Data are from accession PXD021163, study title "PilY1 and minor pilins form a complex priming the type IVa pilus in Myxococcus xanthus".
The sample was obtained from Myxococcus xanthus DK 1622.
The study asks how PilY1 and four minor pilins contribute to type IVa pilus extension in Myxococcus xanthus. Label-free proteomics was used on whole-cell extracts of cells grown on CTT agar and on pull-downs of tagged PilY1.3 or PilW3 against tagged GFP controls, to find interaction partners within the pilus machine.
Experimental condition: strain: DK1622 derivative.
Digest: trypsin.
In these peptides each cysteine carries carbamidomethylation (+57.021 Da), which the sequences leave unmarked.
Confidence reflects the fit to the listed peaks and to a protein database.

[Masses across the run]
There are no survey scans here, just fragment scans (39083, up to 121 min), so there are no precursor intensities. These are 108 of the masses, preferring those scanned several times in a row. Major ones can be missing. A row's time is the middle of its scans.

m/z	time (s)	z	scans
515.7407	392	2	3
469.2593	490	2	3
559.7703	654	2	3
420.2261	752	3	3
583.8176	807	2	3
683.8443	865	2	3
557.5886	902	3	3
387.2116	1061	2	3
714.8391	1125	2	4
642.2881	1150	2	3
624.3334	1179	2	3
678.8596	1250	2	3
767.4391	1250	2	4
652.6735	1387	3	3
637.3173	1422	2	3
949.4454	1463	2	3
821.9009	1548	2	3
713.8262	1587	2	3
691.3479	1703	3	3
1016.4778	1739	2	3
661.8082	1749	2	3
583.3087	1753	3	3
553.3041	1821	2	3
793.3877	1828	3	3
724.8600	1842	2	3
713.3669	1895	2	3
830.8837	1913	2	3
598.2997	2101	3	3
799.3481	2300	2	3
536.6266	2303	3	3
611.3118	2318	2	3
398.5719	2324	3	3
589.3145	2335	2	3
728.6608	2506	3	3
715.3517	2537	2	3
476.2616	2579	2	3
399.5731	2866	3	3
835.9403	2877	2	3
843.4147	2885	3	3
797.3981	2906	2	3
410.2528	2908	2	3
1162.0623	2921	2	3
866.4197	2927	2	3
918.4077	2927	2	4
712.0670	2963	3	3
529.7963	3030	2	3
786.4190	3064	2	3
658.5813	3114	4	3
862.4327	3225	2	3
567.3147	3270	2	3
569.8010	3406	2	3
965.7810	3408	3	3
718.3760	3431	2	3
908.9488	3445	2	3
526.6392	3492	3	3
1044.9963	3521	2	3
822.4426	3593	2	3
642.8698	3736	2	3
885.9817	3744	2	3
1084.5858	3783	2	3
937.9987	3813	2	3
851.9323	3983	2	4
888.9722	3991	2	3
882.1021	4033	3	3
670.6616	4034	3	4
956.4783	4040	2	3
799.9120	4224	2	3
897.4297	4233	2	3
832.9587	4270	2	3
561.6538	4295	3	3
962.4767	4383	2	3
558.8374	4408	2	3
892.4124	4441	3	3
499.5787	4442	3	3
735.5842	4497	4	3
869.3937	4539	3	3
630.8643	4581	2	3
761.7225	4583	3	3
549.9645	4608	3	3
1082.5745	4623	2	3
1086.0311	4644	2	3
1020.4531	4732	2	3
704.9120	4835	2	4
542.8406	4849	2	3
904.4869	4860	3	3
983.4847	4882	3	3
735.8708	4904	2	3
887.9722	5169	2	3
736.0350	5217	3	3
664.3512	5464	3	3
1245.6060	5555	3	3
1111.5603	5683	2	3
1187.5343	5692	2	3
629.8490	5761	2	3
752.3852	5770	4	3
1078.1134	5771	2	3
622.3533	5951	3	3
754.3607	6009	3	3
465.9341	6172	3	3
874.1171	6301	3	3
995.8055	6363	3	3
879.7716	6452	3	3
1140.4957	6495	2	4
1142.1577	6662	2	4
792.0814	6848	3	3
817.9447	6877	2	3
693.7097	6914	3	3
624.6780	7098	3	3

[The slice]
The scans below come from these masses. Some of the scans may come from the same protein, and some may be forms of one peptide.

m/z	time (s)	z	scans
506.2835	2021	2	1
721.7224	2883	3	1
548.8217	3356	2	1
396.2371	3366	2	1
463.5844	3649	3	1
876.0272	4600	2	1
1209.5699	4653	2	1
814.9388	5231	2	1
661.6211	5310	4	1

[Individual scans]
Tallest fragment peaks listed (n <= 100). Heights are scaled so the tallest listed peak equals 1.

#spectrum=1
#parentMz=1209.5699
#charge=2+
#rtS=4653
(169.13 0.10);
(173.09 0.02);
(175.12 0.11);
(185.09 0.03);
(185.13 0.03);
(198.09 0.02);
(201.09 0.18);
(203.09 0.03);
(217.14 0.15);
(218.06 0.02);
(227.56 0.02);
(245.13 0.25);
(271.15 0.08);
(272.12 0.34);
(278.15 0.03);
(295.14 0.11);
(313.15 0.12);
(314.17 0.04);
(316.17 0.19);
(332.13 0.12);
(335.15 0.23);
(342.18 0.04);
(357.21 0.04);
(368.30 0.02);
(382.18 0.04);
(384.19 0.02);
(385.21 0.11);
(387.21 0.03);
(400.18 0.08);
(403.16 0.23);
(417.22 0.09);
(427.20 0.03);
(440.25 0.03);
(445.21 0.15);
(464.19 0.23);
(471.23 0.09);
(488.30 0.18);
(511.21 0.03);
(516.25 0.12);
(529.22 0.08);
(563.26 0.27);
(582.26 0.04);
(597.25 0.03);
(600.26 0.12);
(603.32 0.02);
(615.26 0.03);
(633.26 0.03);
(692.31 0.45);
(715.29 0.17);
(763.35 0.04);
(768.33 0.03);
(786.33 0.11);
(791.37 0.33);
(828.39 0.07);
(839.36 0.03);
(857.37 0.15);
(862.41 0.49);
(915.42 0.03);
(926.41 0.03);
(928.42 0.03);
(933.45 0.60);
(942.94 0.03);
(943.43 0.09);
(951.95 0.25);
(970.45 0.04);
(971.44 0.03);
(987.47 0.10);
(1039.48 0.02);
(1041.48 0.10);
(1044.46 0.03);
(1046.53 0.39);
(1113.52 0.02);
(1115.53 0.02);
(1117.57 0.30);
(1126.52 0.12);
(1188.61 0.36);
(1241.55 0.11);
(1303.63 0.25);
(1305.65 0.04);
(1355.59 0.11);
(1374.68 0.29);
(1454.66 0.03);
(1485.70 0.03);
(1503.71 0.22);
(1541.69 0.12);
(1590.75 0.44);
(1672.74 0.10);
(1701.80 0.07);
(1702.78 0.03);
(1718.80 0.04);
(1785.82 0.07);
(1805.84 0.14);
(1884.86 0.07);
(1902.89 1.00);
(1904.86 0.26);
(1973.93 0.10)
Assigned peaks:
173.09  internal AE-CO
175.12  y1
185.09  internal PS
185.13  internal AL
201.09  internal AE
203.09  internal MA
217.14  a2
245.13  b2
272.12  internal AEA
295.14  internal PSQ-H2O
313.15  internal PSQ
316.17  b3
332.13  internal MAE
335.15  y2
384.19  internal APSQ
400.18  internal PSQS
403.16  internal MAEA
417.22  a4
427.20  b4-H2O
445.21  b4
464.19  y3
516.25  b5
529.22  internal PSQSE
563.26  y4
600.26  internal PSQSEA
692.31  y5
791.37  y6
828.39  b8
862.41  y7
915.42  b9
933.45  y8
942.94  y18-H2O++
943.43  y18-NH3++
951.95  y18++
987.47  y19++
1044.46  b10
1046.53  y9
1117.57  y10
1188.61  y11
1303.63  y12
1355.59  b14-NH3
1374.68  y13
1485.70  b15
1503.71  y14
1590.75  y15
1718.80  y16
1805.84  y17
1884.86  y18-H2O
1902.89  y18
1973.93  y19
Peptide call: LMAEAPSQSEADAALAAVEVECR (firm)
Source protein: CinA-like protein (MXAN_1438, Q1DCC8)

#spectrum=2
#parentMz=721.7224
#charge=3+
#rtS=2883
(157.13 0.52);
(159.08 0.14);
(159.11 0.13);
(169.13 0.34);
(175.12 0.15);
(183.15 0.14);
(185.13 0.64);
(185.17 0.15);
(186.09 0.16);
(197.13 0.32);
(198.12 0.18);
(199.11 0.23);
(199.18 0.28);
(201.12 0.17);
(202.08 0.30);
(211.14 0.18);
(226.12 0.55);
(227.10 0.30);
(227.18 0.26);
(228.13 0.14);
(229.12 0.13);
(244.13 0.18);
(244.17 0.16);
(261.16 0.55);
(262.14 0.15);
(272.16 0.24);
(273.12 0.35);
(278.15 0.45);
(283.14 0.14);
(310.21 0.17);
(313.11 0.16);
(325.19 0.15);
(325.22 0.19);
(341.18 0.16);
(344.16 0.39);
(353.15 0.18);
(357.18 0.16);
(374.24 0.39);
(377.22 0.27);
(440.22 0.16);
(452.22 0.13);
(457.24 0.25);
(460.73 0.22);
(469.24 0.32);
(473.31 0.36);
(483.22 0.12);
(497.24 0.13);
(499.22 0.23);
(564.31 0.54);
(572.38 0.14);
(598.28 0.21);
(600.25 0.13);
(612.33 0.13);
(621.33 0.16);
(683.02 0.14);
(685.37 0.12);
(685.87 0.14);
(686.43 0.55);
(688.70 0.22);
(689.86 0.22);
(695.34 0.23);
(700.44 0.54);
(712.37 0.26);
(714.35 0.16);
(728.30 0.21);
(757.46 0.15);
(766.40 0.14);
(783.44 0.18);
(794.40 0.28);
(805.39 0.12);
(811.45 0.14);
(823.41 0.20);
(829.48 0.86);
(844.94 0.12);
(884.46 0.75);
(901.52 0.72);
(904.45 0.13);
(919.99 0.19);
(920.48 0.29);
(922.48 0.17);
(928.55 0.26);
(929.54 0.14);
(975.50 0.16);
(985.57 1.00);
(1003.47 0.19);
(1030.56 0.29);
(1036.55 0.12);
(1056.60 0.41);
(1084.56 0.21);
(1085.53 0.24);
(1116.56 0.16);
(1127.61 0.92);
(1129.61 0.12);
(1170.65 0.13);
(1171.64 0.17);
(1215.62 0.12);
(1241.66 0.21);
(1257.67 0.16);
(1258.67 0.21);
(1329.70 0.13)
Assigned peaks:
169.13  a2
197.13  b2
273.12  internal QGS
278.15  y2
283.14  internal PQG
310.21  internal PLV
325.19  b3
325.22  internal PVK
377.22  y3
452.22  b5-NH3
469.24  b5
499.22  internal PQGSE
564.31  y11++
598.28  b6
612.33  y12-H2O++
621.33  y12++
685.37  y13++
685.87  y13++ isotope
686.43  y6
688.70  y20+++
695.34  b7
757.46  y7
783.44  y15++
794.40  b8
901.52  y9
919.99  y18++
920.48  y18++ isotope
975.50  y19-NH3++
1030.56  y10
1036.55  b10
1116.56  b11-NH3
1127.61  y11
1241.66  y12
Peptide call: VPQGSEPVKNPEGSAPLVVMK (firm)
Source protein: CinA-like protein (MXAN_1438, Q1DCC8)
Probably mixed in: IASNAGVEGAVVINK, 2+, precursor 721.40. Ions: b2 185.13, y2 261.16, b3 272.16, y3 374.24, b5 457.24, y4 473.31, y5 572.38, y7 700.44, y8 829.48, y9 928.55, y10 985.57, y11 1056.60, y12 1170.65

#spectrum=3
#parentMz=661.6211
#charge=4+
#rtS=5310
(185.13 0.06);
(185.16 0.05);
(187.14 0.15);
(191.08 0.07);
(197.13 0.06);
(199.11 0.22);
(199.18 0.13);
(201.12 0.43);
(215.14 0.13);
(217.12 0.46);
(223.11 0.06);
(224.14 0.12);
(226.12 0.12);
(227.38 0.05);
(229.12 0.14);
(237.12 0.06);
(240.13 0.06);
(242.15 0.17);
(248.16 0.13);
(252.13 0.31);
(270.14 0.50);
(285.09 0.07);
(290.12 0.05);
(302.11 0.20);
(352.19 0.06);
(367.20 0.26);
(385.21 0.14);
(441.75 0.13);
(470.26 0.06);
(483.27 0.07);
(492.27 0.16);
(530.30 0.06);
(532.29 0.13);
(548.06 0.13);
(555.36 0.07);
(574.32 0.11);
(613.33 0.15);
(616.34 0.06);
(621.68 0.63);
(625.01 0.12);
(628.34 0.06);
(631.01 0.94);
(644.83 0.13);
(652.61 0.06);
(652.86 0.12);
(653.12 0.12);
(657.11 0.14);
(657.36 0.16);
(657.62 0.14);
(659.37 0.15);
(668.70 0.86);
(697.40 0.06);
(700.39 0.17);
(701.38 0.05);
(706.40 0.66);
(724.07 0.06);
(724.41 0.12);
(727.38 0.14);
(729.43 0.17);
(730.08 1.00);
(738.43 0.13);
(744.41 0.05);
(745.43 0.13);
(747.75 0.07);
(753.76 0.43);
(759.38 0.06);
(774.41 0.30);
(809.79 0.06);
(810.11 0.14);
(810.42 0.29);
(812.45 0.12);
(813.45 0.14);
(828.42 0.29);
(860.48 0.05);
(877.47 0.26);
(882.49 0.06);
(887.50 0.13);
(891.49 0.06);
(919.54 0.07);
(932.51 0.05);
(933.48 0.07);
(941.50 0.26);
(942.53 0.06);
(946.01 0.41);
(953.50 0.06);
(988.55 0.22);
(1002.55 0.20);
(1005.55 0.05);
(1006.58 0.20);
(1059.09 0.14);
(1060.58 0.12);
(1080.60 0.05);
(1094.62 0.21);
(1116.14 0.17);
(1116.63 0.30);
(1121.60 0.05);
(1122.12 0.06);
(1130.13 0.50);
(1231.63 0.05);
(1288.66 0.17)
Assigned peaks:
185.13  internal LA
187.14  internal TL-CO
197.13  internal TL-H2O
199.11  y2-H2O
215.14  internal TL
217.12  y2
240.13  internal AAP
270.14  y3-H2O
367.20  y4-H2O
385.21  y4
441.75  b8++
483.27  b9-H2O++
492.27  b9++
613.33  b11++
631.01  b16+++
657.11  p-H2O++++
657.36  p-NH3++++
657.62  p-NH3++++ isotope
668.70  b17+++
701.38  y13-NH3++
706.40  b18+++
730.08  b19+++
745.43  b7
753.76  b20+++
774.41  y14++
809.79  b22+++
813.45  b14++
877.47  b15++
882.49  b8
941.50  y17-NH3++
946.01  b16++
1002.55  b17++
1059.09  b18++
1094.62  b19++
1121.60  b20-NH3++
1130.13  b20++
Peptide call: VRLFAASHTLEMLRQHLLAAPATP (firm)
Source protein: CinA-like protein (MXAN_1438, Q1DCC8)

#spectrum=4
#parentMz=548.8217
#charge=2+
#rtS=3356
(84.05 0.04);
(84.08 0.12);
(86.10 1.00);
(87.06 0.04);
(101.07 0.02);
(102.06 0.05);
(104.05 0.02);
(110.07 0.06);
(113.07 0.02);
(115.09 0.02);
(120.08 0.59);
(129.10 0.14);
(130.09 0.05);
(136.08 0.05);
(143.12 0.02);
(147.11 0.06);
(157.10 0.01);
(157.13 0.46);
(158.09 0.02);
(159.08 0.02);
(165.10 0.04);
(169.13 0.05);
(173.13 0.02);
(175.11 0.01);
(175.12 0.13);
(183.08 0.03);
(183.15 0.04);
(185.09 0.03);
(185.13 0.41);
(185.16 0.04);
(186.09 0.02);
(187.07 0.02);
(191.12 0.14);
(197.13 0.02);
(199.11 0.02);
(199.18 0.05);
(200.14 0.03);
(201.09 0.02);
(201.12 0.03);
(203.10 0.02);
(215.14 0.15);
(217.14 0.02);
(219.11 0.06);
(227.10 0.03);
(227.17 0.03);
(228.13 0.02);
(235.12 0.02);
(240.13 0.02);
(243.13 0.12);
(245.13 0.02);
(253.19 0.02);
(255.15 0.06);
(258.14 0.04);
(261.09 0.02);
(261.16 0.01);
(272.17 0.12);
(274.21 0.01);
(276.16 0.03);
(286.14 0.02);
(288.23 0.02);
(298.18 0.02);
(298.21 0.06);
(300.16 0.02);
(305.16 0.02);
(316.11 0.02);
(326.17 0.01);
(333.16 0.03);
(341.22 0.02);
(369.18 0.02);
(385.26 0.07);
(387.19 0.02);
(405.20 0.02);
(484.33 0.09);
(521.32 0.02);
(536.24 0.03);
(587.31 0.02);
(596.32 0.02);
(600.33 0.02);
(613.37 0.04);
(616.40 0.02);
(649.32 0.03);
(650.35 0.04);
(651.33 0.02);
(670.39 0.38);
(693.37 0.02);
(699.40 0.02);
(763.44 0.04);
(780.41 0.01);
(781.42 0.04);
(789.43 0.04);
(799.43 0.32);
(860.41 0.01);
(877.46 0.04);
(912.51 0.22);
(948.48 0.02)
Assigned peaks:
84.05  E-H2O immonium
86.10  L/I immonium
102.06  E immonium
157.13  a2
158.09  y1-NH3
159.08  internal EG-CO
175.12  y1
185.13  b2
187.07  internal EG
199.18  internal LL-CO
215.14  internal LE-CO
227.17  internal LL
243.13  internal LE
255.15  y2-NH3
272.17  y2
286.14  internal GEV
298.21  b3
300.16  internal LEG
316.11  internal EGE
385.26  y3
484.33  y4
613.37  y5
670.39  y6
781.42  y7-H2O
799.43  y7
912.51  y8
Peptide call: ALLEGEVLPR (firm)
Source protein: CinA-like protein (MXAN_1438, Q1DCC8)

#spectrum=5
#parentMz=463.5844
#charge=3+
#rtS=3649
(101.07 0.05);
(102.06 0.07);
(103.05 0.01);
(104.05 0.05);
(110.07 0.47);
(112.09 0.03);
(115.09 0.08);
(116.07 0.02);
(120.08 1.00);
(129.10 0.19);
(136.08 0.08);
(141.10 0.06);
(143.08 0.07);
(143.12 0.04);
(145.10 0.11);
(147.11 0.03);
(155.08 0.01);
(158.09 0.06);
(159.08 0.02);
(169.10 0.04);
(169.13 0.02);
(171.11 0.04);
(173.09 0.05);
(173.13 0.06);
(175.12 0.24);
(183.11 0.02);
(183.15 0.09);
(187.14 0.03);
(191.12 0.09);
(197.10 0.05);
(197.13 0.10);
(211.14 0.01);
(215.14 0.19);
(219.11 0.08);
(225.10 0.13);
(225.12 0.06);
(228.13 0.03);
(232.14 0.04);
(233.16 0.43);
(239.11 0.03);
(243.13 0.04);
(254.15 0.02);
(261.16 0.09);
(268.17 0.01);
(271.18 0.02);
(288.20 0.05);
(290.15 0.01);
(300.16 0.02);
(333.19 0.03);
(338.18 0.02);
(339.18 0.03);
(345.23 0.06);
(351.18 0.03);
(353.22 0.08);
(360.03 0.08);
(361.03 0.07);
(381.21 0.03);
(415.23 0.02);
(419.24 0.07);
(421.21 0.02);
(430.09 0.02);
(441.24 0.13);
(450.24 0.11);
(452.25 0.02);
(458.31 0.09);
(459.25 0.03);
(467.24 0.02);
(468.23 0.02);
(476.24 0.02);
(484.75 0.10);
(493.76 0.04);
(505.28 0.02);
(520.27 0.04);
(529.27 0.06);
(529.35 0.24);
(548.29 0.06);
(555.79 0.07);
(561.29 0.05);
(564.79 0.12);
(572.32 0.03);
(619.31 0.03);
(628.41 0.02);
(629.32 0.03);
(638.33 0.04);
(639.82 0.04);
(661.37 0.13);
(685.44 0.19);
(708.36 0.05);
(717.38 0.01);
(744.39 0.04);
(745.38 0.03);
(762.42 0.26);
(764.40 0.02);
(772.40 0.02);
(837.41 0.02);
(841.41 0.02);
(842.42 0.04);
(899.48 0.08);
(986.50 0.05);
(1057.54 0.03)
Assigned peaks:
102.06  E immonium
104.05  M immonium
110.07  H immonium
112.09  R-NH3 immonium
115.09  internal AA-CO
120.08  F immonium
143.08  internal AA
158.09  y1-NH3
159.08  internal AS
175.12  y1
187.14  internal TL-CO
191.12  internal FA-CO
197.10  internal SH-CO
197.13  internal TL-H2O
215.14  internal TL
219.11  internal FA
225.10  internal SH
233.16  a2
239.11  internal HT
261.16  b2
271.18  y2-NH3
288.20  y2
290.15  internal FAA
419.24  y3
441.24  y7-H2O++
450.24  y7++
484.75  y8-H2O++
493.76  y8++
520.27  y9-H2O++
529.27  y9++
548.29  y4
555.79  y10-H2O++
564.79  y10++
629.32  y11-H2O++
638.33  y11++
661.37  y5
762.42  y6
899.48  y7
986.50  y8
1057.54  y9
Peptide call: LFAASHTLEMLR (firm)
Source protein: CinA-like protein (MXAN_1438, Q1DCC8)
Probably mixed in: ELGVALLGR, 2+, precursor 464.28. Ions: y2 232.14, b2 243.13, b3 300.16, y3 345.23, y4 458.31, y5 529.35, y6 628.41, y7 685.44

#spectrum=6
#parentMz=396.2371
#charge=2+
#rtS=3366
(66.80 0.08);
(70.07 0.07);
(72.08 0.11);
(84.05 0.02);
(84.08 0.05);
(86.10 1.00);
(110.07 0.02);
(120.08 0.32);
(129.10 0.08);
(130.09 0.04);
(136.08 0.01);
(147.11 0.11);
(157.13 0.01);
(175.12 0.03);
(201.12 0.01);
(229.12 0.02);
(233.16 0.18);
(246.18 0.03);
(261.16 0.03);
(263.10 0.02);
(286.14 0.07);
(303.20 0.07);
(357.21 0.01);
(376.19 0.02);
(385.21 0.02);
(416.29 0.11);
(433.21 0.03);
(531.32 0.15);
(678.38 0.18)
Assigned peaks:
72.08  V immonium
84.08  K-NH3 immonium
86.10  L/I immonium
120.08  F immonium
129.10  y1-H2O
130.09  y1-NH3
147.11  y1
201.12  internal DL-CO
229.12  internal DL
233.16  a2
246.18  y2
261.16  b2
263.10  internal FD
286.14  internal DLG
303.20  y3
376.19  b3
385.21  internal DLGV
416.29  y4
433.21  internal FDLG
531.32  y5
678.38  y6
Peptide call: LFDLGVK (firm)
Source protein: CinA-like protein (MXAN_1438, Q1DCC8)

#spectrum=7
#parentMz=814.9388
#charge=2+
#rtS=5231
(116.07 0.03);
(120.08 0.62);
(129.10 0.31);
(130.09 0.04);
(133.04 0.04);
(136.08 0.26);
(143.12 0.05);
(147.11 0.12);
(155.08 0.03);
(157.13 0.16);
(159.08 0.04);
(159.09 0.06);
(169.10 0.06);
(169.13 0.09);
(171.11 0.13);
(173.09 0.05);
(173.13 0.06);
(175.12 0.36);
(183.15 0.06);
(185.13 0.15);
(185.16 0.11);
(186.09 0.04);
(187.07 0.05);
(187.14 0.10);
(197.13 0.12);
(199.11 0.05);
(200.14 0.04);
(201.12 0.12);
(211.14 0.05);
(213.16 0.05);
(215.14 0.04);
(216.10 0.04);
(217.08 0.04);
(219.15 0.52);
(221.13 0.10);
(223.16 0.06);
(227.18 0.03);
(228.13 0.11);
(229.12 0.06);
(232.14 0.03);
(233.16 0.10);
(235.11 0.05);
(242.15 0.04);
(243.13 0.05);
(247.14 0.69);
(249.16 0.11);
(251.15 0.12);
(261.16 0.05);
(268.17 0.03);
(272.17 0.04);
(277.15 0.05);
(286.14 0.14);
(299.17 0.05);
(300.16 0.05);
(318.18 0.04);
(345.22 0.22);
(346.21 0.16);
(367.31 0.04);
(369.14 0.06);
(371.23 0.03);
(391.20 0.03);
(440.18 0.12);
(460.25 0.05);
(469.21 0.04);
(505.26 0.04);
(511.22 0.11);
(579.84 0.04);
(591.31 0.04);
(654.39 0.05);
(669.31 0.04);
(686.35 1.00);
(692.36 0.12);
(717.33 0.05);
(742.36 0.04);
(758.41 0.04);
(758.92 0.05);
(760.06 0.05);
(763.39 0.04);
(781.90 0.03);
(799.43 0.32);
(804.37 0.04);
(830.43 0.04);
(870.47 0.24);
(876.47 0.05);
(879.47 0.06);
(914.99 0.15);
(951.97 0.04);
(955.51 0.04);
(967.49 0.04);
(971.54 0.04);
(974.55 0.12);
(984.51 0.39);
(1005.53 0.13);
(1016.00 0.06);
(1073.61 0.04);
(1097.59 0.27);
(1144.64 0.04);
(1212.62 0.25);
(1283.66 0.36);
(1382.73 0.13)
Assigned peaks:
120.08  F immonium
143.12  internal VA-CO
157.13  internal AL-CO
159.08  internal AD-CO
171.11  internal VA
175.12  y1
183.15  internal LP-CO
185.13  internal AL
186.09  internal NA
187.07  internal AD
200.14  internal LN-CO
201.12  internal DL-CO
211.14  internal LP
219.15  a2
228.13  internal LN
229.12  internal DL
232.14  y2
247.14  b2
286.14  internal VAD
299.17  internal LNA
300.16  internal ADL
345.22  y3
346.21  b3
460.25  y4
686.35  y6
799.43  y7
870.47  y8
984.51  y9
1097.59  y10
1212.62  y11
1283.66  y12
1382.73  y13
Peptide call: FVVADLNALPEDLGR (firm)
Source protein: Methyltransferase domain-containing protein (MXAN_2333, Q1D9X0)

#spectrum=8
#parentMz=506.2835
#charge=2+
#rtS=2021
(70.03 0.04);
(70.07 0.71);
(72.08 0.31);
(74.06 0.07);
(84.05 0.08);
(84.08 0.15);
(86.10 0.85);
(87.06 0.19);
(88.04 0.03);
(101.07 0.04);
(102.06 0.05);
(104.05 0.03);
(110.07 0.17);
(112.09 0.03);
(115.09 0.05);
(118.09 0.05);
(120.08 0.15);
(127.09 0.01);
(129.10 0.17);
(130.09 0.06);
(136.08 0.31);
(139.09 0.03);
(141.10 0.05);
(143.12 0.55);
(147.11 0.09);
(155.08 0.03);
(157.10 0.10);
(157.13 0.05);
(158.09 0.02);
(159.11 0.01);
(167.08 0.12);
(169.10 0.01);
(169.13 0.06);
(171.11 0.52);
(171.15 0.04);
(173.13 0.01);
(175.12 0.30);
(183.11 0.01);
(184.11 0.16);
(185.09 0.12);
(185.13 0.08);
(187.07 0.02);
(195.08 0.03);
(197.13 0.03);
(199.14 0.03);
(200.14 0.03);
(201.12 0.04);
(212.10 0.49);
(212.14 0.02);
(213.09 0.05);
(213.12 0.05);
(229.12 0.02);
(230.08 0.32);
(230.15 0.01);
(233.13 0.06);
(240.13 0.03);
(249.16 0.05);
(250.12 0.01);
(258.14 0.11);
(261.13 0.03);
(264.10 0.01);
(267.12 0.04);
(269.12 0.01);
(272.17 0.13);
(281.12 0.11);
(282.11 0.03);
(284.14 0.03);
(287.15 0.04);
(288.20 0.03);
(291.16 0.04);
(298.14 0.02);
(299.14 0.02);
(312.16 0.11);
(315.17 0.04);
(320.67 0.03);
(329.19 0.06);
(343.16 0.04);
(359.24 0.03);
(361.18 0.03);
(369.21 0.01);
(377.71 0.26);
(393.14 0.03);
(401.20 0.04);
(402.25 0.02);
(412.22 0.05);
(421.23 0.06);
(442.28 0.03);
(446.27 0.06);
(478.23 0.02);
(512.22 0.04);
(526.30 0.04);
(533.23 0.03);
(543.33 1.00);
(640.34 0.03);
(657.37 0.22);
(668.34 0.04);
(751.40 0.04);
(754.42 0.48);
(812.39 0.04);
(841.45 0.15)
Assigned peaks:
70.07  P immonium
86.10  L/I immonium
87.06  N immonium
112.09  R-NH3 immonium
143.12  a2
157.10  internal SP-CO
157.13  internal AL-CO
158.09  y1-NH3
167.08  internal SP-H2O
171.11  b2
173.13  internal LS-CO
175.12  y1
183.11  internal LS-H2O
184.11  internal PN-CO
185.09  internal SP
185.13  internal AL
201.12  internal LS
212.10  internal PN
230.15  a3
240.13  b3-H2O
258.14  b3
272.17  y5++
281.12  internal SPN-H2O
288.20  y2
299.14  internal SPN
320.67  y6-NH3++
329.19  y6++
359.24  y3
377.71  y7++
412.22  y8-H2O++
421.23  y8++
446.27  y4
526.30  y5-NH3
543.33  y5
640.34  y6-NH3
657.37  y6
754.42  y7
841.45  y8
Peptide call: GLSPNPSALR (firm)
Source protein: CinA-like protein (MXAN_1438, Q1DCC8)

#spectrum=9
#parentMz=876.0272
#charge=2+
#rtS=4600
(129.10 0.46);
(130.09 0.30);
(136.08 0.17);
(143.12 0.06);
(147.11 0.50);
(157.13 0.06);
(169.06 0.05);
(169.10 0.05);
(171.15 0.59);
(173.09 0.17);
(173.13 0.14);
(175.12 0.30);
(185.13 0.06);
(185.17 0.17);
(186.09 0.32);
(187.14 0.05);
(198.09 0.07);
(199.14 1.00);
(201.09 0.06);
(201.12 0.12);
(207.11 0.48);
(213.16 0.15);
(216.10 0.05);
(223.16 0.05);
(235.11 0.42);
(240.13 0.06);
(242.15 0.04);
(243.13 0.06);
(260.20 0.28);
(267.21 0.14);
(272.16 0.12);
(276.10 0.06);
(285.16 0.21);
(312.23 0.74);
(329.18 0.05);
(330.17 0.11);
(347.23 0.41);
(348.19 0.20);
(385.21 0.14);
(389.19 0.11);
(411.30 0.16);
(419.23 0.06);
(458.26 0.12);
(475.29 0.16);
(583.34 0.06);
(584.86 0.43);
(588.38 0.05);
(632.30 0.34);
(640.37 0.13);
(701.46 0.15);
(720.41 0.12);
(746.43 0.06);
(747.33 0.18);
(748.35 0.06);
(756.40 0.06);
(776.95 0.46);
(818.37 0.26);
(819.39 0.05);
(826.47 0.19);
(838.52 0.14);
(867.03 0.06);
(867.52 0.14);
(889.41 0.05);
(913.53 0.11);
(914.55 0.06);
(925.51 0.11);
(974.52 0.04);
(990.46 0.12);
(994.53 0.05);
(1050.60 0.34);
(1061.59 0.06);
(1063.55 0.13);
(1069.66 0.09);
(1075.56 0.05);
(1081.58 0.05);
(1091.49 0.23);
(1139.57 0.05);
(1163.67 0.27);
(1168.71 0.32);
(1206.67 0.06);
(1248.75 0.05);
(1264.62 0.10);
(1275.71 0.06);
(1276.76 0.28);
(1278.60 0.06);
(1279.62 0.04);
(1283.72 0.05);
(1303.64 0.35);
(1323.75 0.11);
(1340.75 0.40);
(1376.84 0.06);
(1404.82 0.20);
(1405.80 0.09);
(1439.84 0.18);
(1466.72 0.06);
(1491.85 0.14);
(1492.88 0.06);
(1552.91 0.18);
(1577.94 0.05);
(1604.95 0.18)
Assigned peaks:
129.10  y1-H2O
130.09  y1-NH3
147.11  y1
171.15  a2
173.13  internal SL-CO
185.17  internal VL-CO
198.09  internal QS-H2O
199.14  b2
201.12  internal SL
213.16  internal VL
216.10  internal QS
242.15  internal IQ
260.20  y2
312.23  b3
329.18  internal IQS
347.23  y3
385.21  internal LVGD
411.30  b4
458.26  y4-NH3
475.29  y4
583.34  b6
584.86  y10++
588.38  y5
701.46  y6
720.41  y13++
746.43  b14++
776.95  y14++
838.52  b8
867.03  p-H2O++
867.52  p-NH3++
913.53  y8
1050.60  b10
1163.67  b11
1168.71  y10
1276.76  b12
1283.72  y11
1340.75  y12
1376.84  a13
1404.82  b13
1439.84  y13
1491.85  b14
1552.91  y14
1604.95  b15
Peptide call: VVLVGDVRPDIIQSLK (firm)
Source protein: CinA-like protein (MXAN_1438, Q1DCC8)

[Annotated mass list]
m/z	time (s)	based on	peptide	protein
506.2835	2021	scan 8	GLSPNPSALR	MXAN_1438
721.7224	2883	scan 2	VPQGSEPVKNPEGSAPLVVMK	MXAN_1438
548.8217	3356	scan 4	ALLEGEVLPR	MXAN_1438
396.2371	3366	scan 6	LFDLGVK	MXAN_1438
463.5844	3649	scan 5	LFAASHTLEMLR	MXAN_1438
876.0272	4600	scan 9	VVLVGDVRPDIIQSLK	MXAN_1438
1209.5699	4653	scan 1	LMAEAPSQSEADAALAAVEVECR	MXAN_1438
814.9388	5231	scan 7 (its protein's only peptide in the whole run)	FVVADLNALPEDLGR	Methyltransferase domain-containing protein (Q1D9X0) (rests on one peptide)
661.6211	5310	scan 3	VRLFAASHTLEMLRQHLLAAPATP	MXAN_1438

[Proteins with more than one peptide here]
- Scans 1, 2, 3, 4, 5, 6, 8 and 9: 8 peptides of CinA-like protein (MXAN_1438, Q1DCC8). These scans cover residues 29-35, 39-54, 107-116, 120-140, 158-167, 225-247 and 398-421 of its 421 residues.